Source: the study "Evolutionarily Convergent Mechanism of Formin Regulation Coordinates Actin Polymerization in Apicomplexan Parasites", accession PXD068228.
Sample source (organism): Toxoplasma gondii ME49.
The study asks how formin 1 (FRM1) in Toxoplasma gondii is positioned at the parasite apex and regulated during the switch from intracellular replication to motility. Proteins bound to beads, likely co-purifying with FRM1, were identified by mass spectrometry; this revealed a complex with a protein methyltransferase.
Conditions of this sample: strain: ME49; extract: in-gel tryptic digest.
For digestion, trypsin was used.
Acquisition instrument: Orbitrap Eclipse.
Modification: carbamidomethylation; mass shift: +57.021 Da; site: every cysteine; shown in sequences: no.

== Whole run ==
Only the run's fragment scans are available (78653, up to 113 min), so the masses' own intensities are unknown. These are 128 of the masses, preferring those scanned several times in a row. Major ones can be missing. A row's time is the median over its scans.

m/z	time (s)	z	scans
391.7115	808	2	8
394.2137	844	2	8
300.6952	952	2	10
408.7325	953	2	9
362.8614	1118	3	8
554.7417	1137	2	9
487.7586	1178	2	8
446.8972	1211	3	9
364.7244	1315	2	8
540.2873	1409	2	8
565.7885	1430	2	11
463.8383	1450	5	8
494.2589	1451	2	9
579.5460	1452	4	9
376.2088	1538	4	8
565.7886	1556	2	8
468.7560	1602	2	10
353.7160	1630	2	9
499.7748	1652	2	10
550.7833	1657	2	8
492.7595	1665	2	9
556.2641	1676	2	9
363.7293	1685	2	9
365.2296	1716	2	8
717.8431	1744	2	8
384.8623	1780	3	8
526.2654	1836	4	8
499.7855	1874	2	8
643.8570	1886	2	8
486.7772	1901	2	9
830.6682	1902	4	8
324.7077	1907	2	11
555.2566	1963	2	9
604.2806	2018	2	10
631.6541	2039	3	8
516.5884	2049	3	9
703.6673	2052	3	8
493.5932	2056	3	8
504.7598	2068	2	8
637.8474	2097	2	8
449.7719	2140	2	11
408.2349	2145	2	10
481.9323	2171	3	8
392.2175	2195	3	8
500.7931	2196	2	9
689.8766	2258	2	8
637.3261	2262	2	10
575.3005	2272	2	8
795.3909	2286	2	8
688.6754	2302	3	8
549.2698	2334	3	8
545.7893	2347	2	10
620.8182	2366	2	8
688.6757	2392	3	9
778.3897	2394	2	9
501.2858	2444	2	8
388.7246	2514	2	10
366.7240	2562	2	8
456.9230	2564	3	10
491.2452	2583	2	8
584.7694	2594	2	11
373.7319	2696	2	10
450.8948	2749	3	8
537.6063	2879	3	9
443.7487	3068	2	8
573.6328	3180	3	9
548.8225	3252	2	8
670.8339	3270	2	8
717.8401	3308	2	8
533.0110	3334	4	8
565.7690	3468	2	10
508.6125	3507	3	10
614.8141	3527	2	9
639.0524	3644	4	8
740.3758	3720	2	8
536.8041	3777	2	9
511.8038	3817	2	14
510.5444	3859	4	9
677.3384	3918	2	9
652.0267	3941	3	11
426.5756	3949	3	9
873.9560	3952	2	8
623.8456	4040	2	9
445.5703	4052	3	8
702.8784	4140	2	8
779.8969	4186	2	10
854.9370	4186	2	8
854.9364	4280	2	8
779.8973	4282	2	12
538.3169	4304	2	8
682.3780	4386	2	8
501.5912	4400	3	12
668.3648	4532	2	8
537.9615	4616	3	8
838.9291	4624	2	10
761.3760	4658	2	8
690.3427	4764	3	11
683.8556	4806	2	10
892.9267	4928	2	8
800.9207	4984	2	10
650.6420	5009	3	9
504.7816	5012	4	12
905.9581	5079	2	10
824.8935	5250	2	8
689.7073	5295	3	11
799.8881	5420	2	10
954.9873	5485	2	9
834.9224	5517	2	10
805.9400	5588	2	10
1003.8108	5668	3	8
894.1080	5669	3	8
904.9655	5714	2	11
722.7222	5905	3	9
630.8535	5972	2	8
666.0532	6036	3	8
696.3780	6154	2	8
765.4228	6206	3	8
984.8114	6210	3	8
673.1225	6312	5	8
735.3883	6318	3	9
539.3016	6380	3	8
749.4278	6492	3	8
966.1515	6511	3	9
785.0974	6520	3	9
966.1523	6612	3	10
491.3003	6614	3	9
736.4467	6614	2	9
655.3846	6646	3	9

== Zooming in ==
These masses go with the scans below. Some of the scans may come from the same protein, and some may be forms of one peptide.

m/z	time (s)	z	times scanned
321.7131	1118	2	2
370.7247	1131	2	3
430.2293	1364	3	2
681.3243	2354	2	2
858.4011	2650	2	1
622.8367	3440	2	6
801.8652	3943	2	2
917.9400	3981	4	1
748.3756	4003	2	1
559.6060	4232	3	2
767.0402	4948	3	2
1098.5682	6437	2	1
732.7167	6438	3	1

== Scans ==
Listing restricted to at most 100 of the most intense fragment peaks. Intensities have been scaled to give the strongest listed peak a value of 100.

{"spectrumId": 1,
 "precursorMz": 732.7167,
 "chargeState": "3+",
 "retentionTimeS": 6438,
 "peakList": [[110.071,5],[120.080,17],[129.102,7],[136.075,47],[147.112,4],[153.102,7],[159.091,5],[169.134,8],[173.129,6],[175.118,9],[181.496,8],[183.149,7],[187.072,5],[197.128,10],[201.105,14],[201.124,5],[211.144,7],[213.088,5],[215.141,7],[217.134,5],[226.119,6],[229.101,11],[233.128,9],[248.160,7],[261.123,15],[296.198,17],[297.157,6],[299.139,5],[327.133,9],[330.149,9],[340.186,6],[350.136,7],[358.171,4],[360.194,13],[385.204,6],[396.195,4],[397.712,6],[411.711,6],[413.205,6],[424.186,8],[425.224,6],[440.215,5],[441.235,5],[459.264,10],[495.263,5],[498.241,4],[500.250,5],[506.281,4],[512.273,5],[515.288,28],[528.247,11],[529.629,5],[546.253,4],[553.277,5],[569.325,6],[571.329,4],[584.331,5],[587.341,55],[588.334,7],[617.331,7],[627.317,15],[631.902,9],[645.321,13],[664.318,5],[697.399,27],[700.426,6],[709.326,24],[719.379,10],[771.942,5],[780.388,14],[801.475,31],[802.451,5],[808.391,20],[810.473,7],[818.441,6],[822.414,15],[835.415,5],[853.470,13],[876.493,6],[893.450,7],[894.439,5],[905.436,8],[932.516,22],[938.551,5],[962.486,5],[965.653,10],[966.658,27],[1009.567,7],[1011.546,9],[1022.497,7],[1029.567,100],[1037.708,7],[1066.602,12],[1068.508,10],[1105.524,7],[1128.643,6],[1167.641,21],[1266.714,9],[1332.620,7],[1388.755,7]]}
Identified fragments: y1 = 147.112, y2 = 248.160, y5 = 587.341, y6 = 700.426, y7 = 801.475, y8 = 932.516, y9 = 1029.567, y9^2 = 515.288, y10 = 1128.643, y12 = 1388.755, b2 = 187.072, b3 = 350.136, b5 = 546.253, b6 = 645.321, b7 = 808.391, b8 = 905.436, b9 = 1068.508, y1-18 = 129.102, y5-18 = 569.325, y9-18^2 = 506.281, b5-18 = 528.247, b6-18 = 627.317, a6 = 617.331, int. PVV = 296.198, int. PMT = 330.149, int. PIE = 340.186, int. YPV = 360.194, int. YPY = 424.186, int. PIET = 441.235, int. YPVV = 459.264, int. PVVYPY = 719.379, imm(Y) = 136.075
Sequences that fit: {"EGYPVVYPYVPMTLPIETK": 0.99}
Protein: Uncharacterized protein (TGME49_226570, A0A125YGY9)

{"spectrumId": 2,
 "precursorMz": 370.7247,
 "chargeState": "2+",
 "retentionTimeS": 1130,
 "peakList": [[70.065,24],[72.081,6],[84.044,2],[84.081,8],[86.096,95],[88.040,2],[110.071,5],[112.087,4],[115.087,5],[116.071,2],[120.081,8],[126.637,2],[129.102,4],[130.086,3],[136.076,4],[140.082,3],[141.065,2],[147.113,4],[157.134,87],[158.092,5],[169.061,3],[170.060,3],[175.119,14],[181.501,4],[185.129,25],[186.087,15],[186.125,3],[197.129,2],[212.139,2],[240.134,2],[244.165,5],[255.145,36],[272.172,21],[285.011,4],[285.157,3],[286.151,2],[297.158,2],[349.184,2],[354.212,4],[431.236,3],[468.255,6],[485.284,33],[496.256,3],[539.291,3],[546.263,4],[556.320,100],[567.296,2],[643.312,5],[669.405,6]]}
Identified fragments: y1 = 175.119, y2 = 272.172, y4 = 485.284, y5 = 556.320, y6 = 669.405, b2 = 185.129, y1-17 = 158.092, y2-17 = 255.145, y3-17 = 354.212, y4-17 = 468.255, y5-17 = 539.291, a2 = 157.134, int. AN = 186.087, int. VP = 197.129, int. ANV = 285.157, imm(P) = 70.065, imm(V) = 72.081, imm(L/I) = 86.096, imm(R-17) = 112.087
Sequences that fit: {"ALANVPR": 0.99}
Protein: Preprotein translocase subunit Sec66 (TGME49_224960, S8F0K5)

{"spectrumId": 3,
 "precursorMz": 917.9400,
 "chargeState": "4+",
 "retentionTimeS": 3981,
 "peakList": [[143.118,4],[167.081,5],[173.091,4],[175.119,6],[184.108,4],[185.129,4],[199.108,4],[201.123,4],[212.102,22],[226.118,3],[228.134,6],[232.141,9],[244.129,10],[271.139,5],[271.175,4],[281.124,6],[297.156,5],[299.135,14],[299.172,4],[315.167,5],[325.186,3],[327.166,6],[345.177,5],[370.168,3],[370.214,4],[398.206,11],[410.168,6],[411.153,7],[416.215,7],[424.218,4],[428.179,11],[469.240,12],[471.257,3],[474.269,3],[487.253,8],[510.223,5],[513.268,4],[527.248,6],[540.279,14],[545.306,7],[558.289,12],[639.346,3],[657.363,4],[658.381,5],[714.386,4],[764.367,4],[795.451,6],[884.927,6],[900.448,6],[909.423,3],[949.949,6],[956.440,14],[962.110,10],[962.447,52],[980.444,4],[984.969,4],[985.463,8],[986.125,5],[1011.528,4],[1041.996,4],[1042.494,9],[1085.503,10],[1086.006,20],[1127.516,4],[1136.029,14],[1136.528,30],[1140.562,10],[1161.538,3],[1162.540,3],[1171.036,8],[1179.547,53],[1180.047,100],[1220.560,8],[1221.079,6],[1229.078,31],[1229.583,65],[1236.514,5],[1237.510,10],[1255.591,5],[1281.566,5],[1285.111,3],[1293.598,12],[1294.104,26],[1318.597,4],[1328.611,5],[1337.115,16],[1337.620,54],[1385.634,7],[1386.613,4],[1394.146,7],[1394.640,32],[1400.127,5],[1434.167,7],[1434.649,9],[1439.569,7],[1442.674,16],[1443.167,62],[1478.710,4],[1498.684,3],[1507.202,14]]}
Identified fragments: y1 = 175.119, y2 = 232.141, y4 = 474.269, y5 = 545.306, y6 = 658.381, y7 = 795.451, y9 = 1011.528, y10 = 1140.562, y11 = 1255.591, y15^2 = 884.927, y17^2 = 984.969, y18^2 = 1041.996, y19^2 = 1085.503, y20^2 = 1136.029, y21^2 = 1179.547, y22^2 = 1229.078, y23^2 = 1293.598, y24^2 = 1337.115, y25^2 = 1394.146, y26^2 = 1442.674, y26^3 = 962.110, b3 = 244.129, b4 = 345.177, b5 = 416.215, b6 = 487.253, b7 = 558.289, b8 = 657.363, b9 = 714.386, y20-17^2 = 1127.516, y21-17^2 = 1171.036, y22-17^2 = 1220.560, y24-17^2 = 1328.611, y25-17^2 = 1385.634, y26-17^2 = 1434.167, b3-18 = 226.118, b4-18 = 327.166, b5-18 = 398.206, b6-18 = 469.240, b7-18 = 540.279, b8-18 = 639.346, int. AVG = 228.134, int. PNS-18 = 281.124, int. PNS = 299.135, int. AAVG = 299.172, int. TAAA = 315.167, int. VGAP = 325.186, int. PNSE = 428.179, int. PNSEV = 527.248, y17^2 isotope = 985.463, y18^2 isotope = 1042.494, y19^2 isotope = 1086.006, y20^2 isotope = 1136.528, y21^2 isotope = 1180.047, y22^2 isotope = 1229.583, y23^2 isotope = 1294.104
Sequences that fit: {"SGVTAAAVGAPNSEVSTSNAELERDDESEHLALEGR": 0.99}
Protein: Uncharacterized protein (TGME49_259880, S8F1A2)

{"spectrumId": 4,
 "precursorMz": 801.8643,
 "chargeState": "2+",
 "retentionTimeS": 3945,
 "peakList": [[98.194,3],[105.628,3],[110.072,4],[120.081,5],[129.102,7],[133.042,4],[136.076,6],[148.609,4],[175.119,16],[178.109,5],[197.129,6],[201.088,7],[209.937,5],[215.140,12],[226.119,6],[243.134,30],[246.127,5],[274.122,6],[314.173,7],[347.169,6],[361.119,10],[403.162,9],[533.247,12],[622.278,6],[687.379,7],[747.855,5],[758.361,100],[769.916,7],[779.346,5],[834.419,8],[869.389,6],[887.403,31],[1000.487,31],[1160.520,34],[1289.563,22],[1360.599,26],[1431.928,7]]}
Identified fragments: y1 = 175.119, y3 = 347.169, y4 = 533.247, y6 = 758.361, y7 = 887.403, y8 = 1000.487, y9 = 1160.520, y10 = 1289.563, y11 = 1360.599, b2 = 243.134, b3 = 314.173, y7-18 = 869.389, a2 = 215.140, int. EA = 201.088, int. PQ = 226.119, int. CL-28 = 246.127, int. CL = 274.122, int. AEC = 361.119, imm(C(cam)) = 133.042
Sequences that fit: {"LEAECLEPQWGDR": 0.99}
Protein: Preprotein translocase subunit Sec66 (TGME49_224960, S8F0K5)

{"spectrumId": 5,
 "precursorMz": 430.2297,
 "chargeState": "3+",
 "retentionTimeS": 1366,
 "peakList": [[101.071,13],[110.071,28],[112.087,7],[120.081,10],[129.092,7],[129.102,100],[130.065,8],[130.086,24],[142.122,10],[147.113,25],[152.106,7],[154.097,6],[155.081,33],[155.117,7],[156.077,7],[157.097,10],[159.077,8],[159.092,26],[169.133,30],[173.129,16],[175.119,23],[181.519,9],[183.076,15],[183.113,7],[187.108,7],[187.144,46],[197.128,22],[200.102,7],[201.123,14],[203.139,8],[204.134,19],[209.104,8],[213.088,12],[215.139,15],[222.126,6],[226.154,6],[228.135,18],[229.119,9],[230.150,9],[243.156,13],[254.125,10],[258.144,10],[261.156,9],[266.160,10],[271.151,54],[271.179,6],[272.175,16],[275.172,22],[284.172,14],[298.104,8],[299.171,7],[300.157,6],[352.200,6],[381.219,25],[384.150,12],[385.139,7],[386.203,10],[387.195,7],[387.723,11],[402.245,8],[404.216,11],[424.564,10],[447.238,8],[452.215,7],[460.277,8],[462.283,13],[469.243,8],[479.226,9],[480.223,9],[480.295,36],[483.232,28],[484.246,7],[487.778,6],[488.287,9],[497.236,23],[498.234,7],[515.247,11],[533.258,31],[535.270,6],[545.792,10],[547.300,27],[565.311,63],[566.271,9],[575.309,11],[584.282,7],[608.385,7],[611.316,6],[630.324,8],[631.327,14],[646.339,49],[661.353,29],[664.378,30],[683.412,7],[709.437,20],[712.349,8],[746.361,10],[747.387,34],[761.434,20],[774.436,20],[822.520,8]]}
Identified fragments: y1 = 147.113, y2 = 204.134, y3 = 275.172, y4 = 404.216, y5 = 533.258, y6 = 661.353, y7 = 774.436, y7^2 = 387.723, y9^2 = 487.778, b2 = 200.102, b5 = 515.247, y1-18 = 129.102, y1-17 = 130.086, y2-17 = 187.108, y3-17 = 258.144, y4-18 = 386.203, b2-17 = 183.076, b3-17 = 298.104, b4-18 = 384.150, b4-17 = 385.139, b5-18 = 497.236, a1 = 101.071
Sequences that fit: {"QADSLLKEEAGK": 0.99}
Protein: Preprotein translocase subunit Sec66 (TGME49_224960, S8F0K5)

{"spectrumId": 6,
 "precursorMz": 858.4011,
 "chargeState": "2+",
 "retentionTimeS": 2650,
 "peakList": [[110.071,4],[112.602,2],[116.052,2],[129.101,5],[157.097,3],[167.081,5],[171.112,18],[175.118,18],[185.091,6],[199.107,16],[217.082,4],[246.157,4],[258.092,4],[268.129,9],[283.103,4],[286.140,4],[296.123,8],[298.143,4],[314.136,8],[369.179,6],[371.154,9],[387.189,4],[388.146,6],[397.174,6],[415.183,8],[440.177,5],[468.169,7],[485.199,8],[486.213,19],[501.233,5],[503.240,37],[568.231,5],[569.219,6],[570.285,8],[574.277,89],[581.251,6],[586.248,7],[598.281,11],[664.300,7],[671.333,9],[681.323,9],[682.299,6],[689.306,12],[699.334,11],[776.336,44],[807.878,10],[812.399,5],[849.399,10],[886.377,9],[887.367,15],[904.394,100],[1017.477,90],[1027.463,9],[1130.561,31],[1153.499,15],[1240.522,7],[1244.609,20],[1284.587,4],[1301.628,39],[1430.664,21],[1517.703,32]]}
Identified fragments: y1 = 175.118, y2 = 246.157, y4 = 503.240, y5 = 574.277, y6 = 689.306, y7 = 776.336, y8 = 904.394, y9 = 1017.477, y10 = 1130.561, y11 = 1244.609, y12 = 1301.628, y13 = 1430.664, y14 = 1517.703, y15^2 = 807.878, b2 = 199.107, b3 = 286.140, b4 = 415.183, b6 = 586.248, b7 = 699.334, y4-17 = 486.213, y8-18 = 886.377, y8-17 = 887.367, y12-17 = 1284.587, b3-18 = 268.129, b4-18 = 397.174, b6-18 = 568.231, b6-17 = 569.219, b7-18 = 681.323, b7-17 = 682.299, a2 = 171.112, a4 = 387.189, a7 = 671.333, precursor-18^2 = 849.399, int. PS-28 = 157.097, int. PS-18 = 167.081, int. PS = 185.091, int. SE = 217.082, int. PC = 258.092, int. PSE-18 = 296.123, int. PSE = 314.136, int. PSEG = 371.154, int. SEGN = 388.146, int. PSEGN = 485.199, int. PSEGNL = 598.281
Sequences that fit: {"TPSEGNLIQSDAPCAR": 0.99}
Protein: Uncharacterized protein (TGME49_259880, S8F1A2)

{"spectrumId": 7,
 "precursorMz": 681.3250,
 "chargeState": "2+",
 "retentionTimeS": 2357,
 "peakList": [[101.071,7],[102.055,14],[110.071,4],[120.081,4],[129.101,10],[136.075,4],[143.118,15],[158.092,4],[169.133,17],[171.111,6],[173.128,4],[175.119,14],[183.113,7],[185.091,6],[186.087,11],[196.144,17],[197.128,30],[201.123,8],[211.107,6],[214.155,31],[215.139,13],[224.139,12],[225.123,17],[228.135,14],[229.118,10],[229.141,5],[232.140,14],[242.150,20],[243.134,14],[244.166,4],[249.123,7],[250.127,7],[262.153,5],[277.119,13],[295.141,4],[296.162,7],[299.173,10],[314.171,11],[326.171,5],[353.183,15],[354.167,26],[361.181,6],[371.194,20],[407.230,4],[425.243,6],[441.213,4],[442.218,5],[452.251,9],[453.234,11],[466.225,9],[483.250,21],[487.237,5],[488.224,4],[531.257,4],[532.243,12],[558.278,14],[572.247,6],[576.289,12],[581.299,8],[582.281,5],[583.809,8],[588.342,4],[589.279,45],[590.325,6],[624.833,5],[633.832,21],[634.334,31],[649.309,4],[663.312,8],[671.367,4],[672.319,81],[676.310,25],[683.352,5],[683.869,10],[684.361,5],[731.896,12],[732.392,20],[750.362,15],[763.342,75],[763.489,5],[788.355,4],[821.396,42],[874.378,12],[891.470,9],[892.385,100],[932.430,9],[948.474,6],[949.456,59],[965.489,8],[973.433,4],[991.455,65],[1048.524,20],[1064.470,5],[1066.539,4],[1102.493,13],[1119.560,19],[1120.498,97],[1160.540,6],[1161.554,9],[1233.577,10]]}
Identified fragments: y1 = 175.119, y2 = 232.140, y3 = 361.181, y5 = 589.279, y6 = 676.310, y7 = 763.342, y8 = 892.385, y9 = 991.455, y10 = 1120.498, y11 = 1233.577, b2 = 242.150, b3 = 371.194, y1-17 = 158.092, y5-17 = 572.247, y8-18 = 874.378, y9-18 = 973.433, y10-18 = 1102.493, b2-18 = 224.139, b2-17 = 225.123, b3-18 = 353.183, b3-17 = 354.167, b4-18 = 452.251, b4-17 = 453.234, b5-18 = 581.299, b5-17 = 582.281, a1 = 101.071, a2 = 214.155, precursor-18^2 = 672.319, int. SP = 185.091, int. EV-28 = 201.123, int. EV-18 = 211.107, int. EV = 229.118, imm(E) = 102.055
Sequences that fit: {"QLEVESSPMEGR": 0.99}
Protein: Uncharacterized protein (TGME49_226570, A0A125YGY9)
Probably mixed in: ELAVQACSQISR [z=2] - b2 = 243.134, y2 = 262.153, b3 = 314.171, y5 = 590.325, y6 = 750.362, y7 = 821.396, y8 = 949.456, y9 = 1048.524, y10 = 1119.560

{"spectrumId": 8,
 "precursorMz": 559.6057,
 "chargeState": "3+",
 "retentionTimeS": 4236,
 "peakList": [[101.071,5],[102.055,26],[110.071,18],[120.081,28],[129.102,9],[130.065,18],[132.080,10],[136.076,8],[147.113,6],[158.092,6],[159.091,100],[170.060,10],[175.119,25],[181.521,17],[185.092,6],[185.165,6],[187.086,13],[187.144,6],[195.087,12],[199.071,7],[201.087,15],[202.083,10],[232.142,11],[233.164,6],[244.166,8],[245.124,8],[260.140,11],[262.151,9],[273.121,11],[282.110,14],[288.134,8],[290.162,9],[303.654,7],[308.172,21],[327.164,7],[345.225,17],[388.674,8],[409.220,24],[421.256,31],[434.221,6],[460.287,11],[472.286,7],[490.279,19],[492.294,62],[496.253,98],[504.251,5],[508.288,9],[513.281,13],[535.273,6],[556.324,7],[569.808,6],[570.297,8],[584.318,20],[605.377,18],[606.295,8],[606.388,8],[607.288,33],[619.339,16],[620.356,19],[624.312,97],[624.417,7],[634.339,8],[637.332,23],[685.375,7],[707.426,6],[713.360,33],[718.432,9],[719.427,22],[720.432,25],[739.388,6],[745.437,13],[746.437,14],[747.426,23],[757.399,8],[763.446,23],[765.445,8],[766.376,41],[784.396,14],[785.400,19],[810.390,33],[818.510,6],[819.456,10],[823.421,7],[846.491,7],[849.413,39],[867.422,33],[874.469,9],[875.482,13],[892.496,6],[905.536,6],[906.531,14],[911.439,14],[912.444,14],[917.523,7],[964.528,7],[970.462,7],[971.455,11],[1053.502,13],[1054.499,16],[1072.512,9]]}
Identified fragments: y1 = 175.119, y2 = 262.151, y3 = 409.220, y4 = 496.253, y5 = 624.312, y6 = 810.390, y7 = 911.439, b2 = 195.087, b3 = 308.172, b4 = 421.256, b5 = 508.288, b6 = 637.332, b7 = 766.376, b8 = 867.422, b9 = 1053.502, y1-17 = 158.092, y2-17 = 245.124, y5-18 = 606.295, y5-17 = 607.288, y5-18^2 = 303.654, b3-18 = 290.162, b5-18 = 490.279, b8-18 = 849.413, int. TW-28 = 260.140, int. TW = 288.134, imm(Q) = 101.071, imm(E) = 102.055, imm(H) = 110.071, imm(F) = 120.081, imm(W) = 159.091, y7 isotope = 912.444, b9 isotope = 1054.499
Sequences that fit: {"HGLLSEETWQSFSR": 0.99}
Protein: Preprotein translocase subunit Sec66 (TGME49_224960, S8F0K5)
Probably mixed in: DRLQAEAEGTIFLGR [z=3] - y2 = 232.142, y3 = 345.225, y4 = 492.294, b4 = 513.281, b5 = 584.318, y5 = 605.377, b6 = 713.360, y7 = 763.446, b7 = 784.396, y8 = 892.496, b9 = 970.462

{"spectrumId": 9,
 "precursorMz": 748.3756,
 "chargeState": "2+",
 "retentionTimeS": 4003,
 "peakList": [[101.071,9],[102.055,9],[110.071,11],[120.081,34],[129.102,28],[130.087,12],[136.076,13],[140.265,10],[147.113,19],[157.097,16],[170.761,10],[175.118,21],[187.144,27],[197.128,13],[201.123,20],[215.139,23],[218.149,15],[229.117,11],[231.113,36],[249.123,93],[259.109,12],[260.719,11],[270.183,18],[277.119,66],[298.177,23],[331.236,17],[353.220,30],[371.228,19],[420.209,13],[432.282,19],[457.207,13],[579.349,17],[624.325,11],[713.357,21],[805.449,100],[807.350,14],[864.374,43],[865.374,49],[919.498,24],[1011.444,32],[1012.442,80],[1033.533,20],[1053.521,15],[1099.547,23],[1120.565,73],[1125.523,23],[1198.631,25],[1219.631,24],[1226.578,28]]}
Identified fragments: y1 = 147.113, y2 = 218.149, y3 = 331.236, y4 = 432.282, y5 = 579.349, y7 = 805.449, y8 = 919.498, y9 = 1033.533, y10 = 1120.565, y11 = 1219.631, b2 = 277.119, y1-18 = 129.102, y1-17 = 130.087, y2-17 = 201.123, b2-18 = 259.109, a1 = 102.055, a2 = 249.123, int. TL-28 = 187.144, int. TL-18 = 197.128, int. TL = 215.139, imm(F) = 120.081
Sequences that fit: {"EFVSNNPEFTLAK": 0.99}
Protein: Uncharacterized protein (TGME49_259880, S8F1A2)
Probably mixed in: GVITLFGGENSSGEK [z=2] - b2 = 157.097, b3 = 270.183, b4 = 371.228, y4 = 420.209, y8 = 807.350, y9 = 864.374, y10 = 1011.444

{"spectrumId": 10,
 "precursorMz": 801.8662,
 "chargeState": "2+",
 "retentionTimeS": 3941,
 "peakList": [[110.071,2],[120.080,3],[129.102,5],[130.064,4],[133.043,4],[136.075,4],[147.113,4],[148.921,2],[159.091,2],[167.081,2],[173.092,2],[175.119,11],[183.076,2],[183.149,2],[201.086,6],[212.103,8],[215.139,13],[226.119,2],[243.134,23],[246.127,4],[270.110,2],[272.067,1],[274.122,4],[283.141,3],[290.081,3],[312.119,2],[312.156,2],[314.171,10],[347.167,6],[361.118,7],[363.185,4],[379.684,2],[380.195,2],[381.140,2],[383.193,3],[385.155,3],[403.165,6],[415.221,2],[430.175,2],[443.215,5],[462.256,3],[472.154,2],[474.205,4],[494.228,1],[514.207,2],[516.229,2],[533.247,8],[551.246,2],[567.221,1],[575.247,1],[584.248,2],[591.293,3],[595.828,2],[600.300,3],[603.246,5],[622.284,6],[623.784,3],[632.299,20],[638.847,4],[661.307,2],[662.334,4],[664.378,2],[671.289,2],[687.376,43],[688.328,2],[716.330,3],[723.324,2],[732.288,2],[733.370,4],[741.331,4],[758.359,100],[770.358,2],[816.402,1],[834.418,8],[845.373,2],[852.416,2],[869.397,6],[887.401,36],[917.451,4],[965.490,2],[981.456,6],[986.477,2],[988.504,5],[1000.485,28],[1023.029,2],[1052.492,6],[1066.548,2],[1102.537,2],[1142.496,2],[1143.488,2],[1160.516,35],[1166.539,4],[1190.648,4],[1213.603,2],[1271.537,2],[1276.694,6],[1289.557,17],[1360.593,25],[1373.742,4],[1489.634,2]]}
Same precursor as scan 4 and at about the same time. Recurring here: scan 4's y3, y4, y6, y7, y8, y9, y10 and y11.
Identified fragments: y1 = 175.119, y3 = 347.167, y4 = 533.247, y5 = 661.307, y6 = 758.359, y6^2 = 379.684, y7 = 887.401, y8 = 1000.485, y9 = 1160.516, y10 = 1289.557, y11 = 1360.593, y12 = 1489.634, b2 = 243.134, b3 = 314.171, b4 = 443.215, b5 = 603.246, b6 = 716.330, b7 = 845.373, y6-17 = 741.331, y7-18 = 869.397, y9-18 = 1142.496, y9-17 = 1143.488, y10-18 = 1271.537, a2 = 215.139, a4 = 415.221, a5 = 575.247, int. EA-28 = 173.092, int. EA-18 = 183.076, int. EA = 201.086, int. PQ = 226.119, int. CL-28 = 246.127, int. CL = 274.122, int. EC = 290.081, int. AEC = 361.118, int. ECL-18 = 385.155, int. ECL = 403.165, int. AECL = 474.205, int. PQWGD = 584.248, imm(C(cam)) = 133.043, imm(W) = 159.091
Sequences that fit: {"LEAECLEPQWGDR": 0.99}
Protein: Preprotein translocase subunit Sec66 (TGME49_224960, S8F0K5)

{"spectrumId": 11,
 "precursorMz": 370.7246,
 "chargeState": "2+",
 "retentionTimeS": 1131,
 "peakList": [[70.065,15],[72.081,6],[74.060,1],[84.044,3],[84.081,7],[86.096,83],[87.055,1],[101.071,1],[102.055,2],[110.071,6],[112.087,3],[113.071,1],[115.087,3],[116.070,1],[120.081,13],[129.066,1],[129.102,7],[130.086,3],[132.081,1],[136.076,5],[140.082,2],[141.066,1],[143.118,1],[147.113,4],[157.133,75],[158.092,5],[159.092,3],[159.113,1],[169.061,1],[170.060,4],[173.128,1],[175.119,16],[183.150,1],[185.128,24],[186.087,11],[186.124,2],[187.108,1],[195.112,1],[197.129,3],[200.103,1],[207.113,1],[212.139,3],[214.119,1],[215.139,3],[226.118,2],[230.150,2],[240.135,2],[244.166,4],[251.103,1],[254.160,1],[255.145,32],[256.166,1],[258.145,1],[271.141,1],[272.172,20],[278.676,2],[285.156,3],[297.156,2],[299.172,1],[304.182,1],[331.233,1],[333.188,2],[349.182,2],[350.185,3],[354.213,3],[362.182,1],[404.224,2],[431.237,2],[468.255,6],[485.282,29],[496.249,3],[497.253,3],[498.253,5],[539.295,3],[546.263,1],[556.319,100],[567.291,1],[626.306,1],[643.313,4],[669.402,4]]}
The same precursor as scan 2 and at about the same time. Shared peaks include scan 2's b2, y1, y2, y4, y5 and y6.
Identified fragments: y1 = 175.119, y2 = 272.172, y4 = 485.282, y5 = 556.319, y6 = 669.402, b2 = 185.128, b3 = 256.166, y1-17 = 158.092, y2-18 = 254.160, y2-17 = 255.145, y3-17 = 354.213, y4-17 = 468.255, y5-17 = 539.295, a2 = 157.133, int. AN = 186.087, int. NV-28 = 186.124, int. VP = 197.129, int. NV = 214.119, int. ANV = 285.156, int. LAN = 299.172, imm(P) = 70.065, imm(V) = 72.081, imm(L/I) = 86.096, imm(N) = 87.055, imm(R-17) = 112.087
Sequences that fit: {"ALANVPR": 0.98}
Protein: Preprotein translocase subunit Sec66 (TGME49_224960, S8F0K5)

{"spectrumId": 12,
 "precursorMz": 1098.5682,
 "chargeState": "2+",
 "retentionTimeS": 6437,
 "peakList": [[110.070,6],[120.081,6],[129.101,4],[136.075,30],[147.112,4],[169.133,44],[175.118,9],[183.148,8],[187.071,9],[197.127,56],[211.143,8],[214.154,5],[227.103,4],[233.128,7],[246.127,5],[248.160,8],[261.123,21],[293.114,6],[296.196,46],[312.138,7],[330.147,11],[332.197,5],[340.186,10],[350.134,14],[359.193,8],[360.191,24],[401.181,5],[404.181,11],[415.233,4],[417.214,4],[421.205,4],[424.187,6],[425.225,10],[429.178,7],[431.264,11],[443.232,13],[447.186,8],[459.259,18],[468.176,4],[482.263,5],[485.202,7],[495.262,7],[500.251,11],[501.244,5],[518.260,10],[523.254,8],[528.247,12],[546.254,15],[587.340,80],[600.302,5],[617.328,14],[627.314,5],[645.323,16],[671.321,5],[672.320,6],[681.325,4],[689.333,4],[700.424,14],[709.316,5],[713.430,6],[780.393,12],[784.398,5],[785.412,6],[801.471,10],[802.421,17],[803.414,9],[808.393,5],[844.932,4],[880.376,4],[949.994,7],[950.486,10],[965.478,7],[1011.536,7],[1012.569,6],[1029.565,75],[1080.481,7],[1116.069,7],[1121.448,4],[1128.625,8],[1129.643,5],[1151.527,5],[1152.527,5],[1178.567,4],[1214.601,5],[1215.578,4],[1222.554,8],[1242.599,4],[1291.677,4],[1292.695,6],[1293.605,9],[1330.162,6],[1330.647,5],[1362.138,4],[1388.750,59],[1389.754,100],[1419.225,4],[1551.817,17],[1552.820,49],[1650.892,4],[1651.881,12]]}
The same neutral mass as scan 1, at another charge and at about the same time. Recurring here: that scan's y1, y2, y5, y6, y7, y9, y10 and y12.
Identified fragments: y1 = 147.112, y2 = 248.160, y5 = 587.340, y6 = 700.424, y7 = 801.471, y9 = 1029.565, y10 = 1128.625, y11 = 1291.677, y12 = 1388.750, y13 = 1551.817, y14 = 1650.892, b2 = 187.071, b3 = 350.134, b4 = 447.186, b5 = 546.254, b6 = 645.323, b7 = 808.393, y1-18 = 129.101, y3-18 = 359.193, b4-18 = 429.178, b5-18 = 528.247, b6-18 = 627.314, a5 = 518.260, a6 = 617.328, a7 = 780.393, int. PVV = 296.196, int. PMT-18 = 312.138, int. PMT = 330.147, int. PIE = 340.186, int. YPV = 360.191, int. GYPV = 417.214, int. YPY = 424.187, int. PMTL = 443.232, int. YPVV = 459.259, int. VYPY = 523.254, int. PYVPMT = 689.333, imm(Y) = 136.075, y12 isotope = 1389.754
Sequences that fit: {"EGYPVVYPYVPMTLPIETK": 0.99}
Protein: Uncharacterized protein (TGME49_226570, A0A125YGY9)

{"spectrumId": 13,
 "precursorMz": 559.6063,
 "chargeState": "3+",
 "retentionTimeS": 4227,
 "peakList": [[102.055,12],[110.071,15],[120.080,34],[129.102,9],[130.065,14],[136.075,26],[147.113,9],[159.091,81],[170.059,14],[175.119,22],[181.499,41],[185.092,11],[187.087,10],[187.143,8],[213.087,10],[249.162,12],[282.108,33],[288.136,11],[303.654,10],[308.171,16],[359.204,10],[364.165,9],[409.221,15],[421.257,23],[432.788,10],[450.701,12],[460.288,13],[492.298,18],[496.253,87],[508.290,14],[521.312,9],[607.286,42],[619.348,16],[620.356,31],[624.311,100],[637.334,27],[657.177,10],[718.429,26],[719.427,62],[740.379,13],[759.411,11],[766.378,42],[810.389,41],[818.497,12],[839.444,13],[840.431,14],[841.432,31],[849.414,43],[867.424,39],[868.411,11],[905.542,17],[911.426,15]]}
The same precursor as scan 8 and at about the same time. Recurring here: that scan's b7, b8, y1, y3, y4, y5, y6 and y7.
Identified fragments: y1 = 175.119, y3 = 409.221, y4 = 496.253, y5 = 624.311, y6 = 810.389, y7 = 911.426, b3 = 308.171, b4 = 421.257, b5 = 508.290, b6 = 637.334, b7 = 766.378, b8 = 867.424, y5-17 = 607.286, y5-18^2 = 303.654, b8-18 = 849.414, int. TW = 288.136, imm(E) = 102.055, imm(H) = 110.071, imm(F) = 120.080, imm(W) = 159.091
Sequences that fit: {"HGLLSEETWQSFSR": 0.99}
Protein: Preprotein translocase subunit Sec66 (TGME49_224960, S8F0K5)

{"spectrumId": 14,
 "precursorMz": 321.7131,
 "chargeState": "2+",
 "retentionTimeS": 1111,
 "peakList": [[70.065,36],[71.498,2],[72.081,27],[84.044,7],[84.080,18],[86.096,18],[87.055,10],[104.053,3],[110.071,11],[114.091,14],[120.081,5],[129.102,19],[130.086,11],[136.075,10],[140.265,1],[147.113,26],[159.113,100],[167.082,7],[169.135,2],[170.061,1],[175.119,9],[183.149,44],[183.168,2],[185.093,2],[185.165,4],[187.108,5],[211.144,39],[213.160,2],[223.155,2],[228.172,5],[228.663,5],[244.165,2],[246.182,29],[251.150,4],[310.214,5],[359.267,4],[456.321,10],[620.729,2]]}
Identified fragments: none
Sequences that fit: unassigned

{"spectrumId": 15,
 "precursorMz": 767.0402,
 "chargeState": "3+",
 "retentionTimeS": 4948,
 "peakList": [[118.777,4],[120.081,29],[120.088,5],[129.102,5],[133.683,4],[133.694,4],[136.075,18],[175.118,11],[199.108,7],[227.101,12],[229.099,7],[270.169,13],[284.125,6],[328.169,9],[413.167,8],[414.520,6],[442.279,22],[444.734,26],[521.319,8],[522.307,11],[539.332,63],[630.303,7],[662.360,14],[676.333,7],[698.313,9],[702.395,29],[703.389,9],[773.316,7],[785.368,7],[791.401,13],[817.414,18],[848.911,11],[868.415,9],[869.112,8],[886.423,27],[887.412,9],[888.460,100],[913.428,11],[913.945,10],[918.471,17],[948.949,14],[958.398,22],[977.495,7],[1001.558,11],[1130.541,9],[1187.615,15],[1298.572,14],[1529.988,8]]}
Identified fragments: y1 = 175.118, y5 = 662.360, y6 = 791.401, y7 = 888.460, y7^2 = 444.734, y8 = 1001.558, y10 = 1187.615, b7 = 773.316, b8 = 886.423, b12 = 1298.572, b17^2 = 913.428, b8-18 = 868.415, int. PEG = 284.125, int. PEGE = 413.167
Sequences that fit: {"VDKDAEDLPEGELPETSWLR": 0.90}
Protein: Preprotein translocase subunit Sec66 (TGME49_224960, S8F0K5)

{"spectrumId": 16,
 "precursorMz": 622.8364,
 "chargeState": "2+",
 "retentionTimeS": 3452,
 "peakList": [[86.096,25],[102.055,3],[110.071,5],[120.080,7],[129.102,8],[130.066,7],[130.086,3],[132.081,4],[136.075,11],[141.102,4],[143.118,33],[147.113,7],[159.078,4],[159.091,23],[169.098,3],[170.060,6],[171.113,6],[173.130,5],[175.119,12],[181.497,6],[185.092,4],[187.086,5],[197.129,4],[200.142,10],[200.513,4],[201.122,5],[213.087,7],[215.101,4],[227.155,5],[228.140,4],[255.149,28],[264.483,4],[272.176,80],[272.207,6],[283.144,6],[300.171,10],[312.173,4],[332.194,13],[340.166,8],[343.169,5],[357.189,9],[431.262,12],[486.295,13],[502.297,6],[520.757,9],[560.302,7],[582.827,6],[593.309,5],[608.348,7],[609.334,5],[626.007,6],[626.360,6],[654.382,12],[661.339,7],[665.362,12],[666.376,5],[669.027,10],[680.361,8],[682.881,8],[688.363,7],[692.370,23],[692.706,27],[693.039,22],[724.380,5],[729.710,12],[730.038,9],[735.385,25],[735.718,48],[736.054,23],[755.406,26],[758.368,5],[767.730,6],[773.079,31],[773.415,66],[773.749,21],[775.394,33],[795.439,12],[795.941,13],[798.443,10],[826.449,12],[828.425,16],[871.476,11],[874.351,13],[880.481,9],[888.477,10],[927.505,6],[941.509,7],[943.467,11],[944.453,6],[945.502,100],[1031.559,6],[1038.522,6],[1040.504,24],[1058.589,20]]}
Identified fragments: y1 = 147.113, y3 = 332.194, y4 = 431.262, y5 = 560.302, y6 = 688.363, y7 = 775.394, y8 = 888.477, y9 = 945.502, y10 = 1058.589, b2 = 300.171, b3 = 357.189, y1-18 = 129.102, y1-17 = 130.086, y2-17 = 201.122, y7-17 = 758.368, a2 = 272.176, imm(L/I) = 86.096, imm(E) = 102.055, imm(W) = 159.091
Sequences that fit: {"WIGLSQEVNAK": 0.99}
Protein: Preprotein translocase subunit Sec66 (TGME49_224960, S8F0K5)

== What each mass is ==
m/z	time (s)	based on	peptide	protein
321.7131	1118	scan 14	unknown	-
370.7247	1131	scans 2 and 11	ALANVPR	Preprotein translocase subunit Sec66 (S8F0K5)
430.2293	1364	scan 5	QADSLLKEEAGK	Preprotein translocase subunit Sec66 (S8F0K5)
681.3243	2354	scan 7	QLEVESSPMEGR	Uncharacterized protein (A0A125YGY9)
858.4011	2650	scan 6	TPSEGNLIQSDAPCAR	Uncharacterized protein (S8F1A2)
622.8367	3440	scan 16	WIGLSQEVNAK	Preprotein translocase subunit Sec66 (S8F0K5)
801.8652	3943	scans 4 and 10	LEAECLEPQWGDR	Preprotein translocase subunit Sec66 (S8F0K5)
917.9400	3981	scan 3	SGVTAAAVGAPNSEVSTSNAELERDDESEHLALEGR	Uncharacterized protein (S8F1A2)
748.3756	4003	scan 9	EFVSNNPEFTLAK	Uncharacterized protein (S8F1A2)
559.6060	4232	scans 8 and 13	HGLLSEETWQSFSR	Preprotein translocase subunit Sec66 (S8F0K5)
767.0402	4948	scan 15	VDKDAEDLPEGELPETSWLR	Preprotein translocase subunit Sec66 (S8F0K5)
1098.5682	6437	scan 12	EGYPVVYPYVPMTLPIETK	Uncharacterized protein (A0A125YGY9)
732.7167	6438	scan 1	EGYPVVYPYVPMTLPIETK	Uncharacterized protein (A0A125YGY9)

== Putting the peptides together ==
- Scans 1, 7 and 12: 2 peptides of Uncharacterized protein (TGME49_226570, A0A125YGY9). These scans cover residues 23-34 and 114-132 of its 139 residues.
- Scans 2, 4, 5, 8, 10, 11, 13, 15 and 16: 6 peptides of Preprotein translocase subunit Sec66 (TGME49_224960, S8F0K5). These scans cover residues 76-95, 113-130, 136-149, 163-175 and 229-240 of its 247 residues.
- Scans 3, 6 and 9: 3 peptides of Uncharacterized protein (TGME49_259880, S8F1A2). These scans cover residues 341-376, 522-537 and 730-742 of its 776 residues.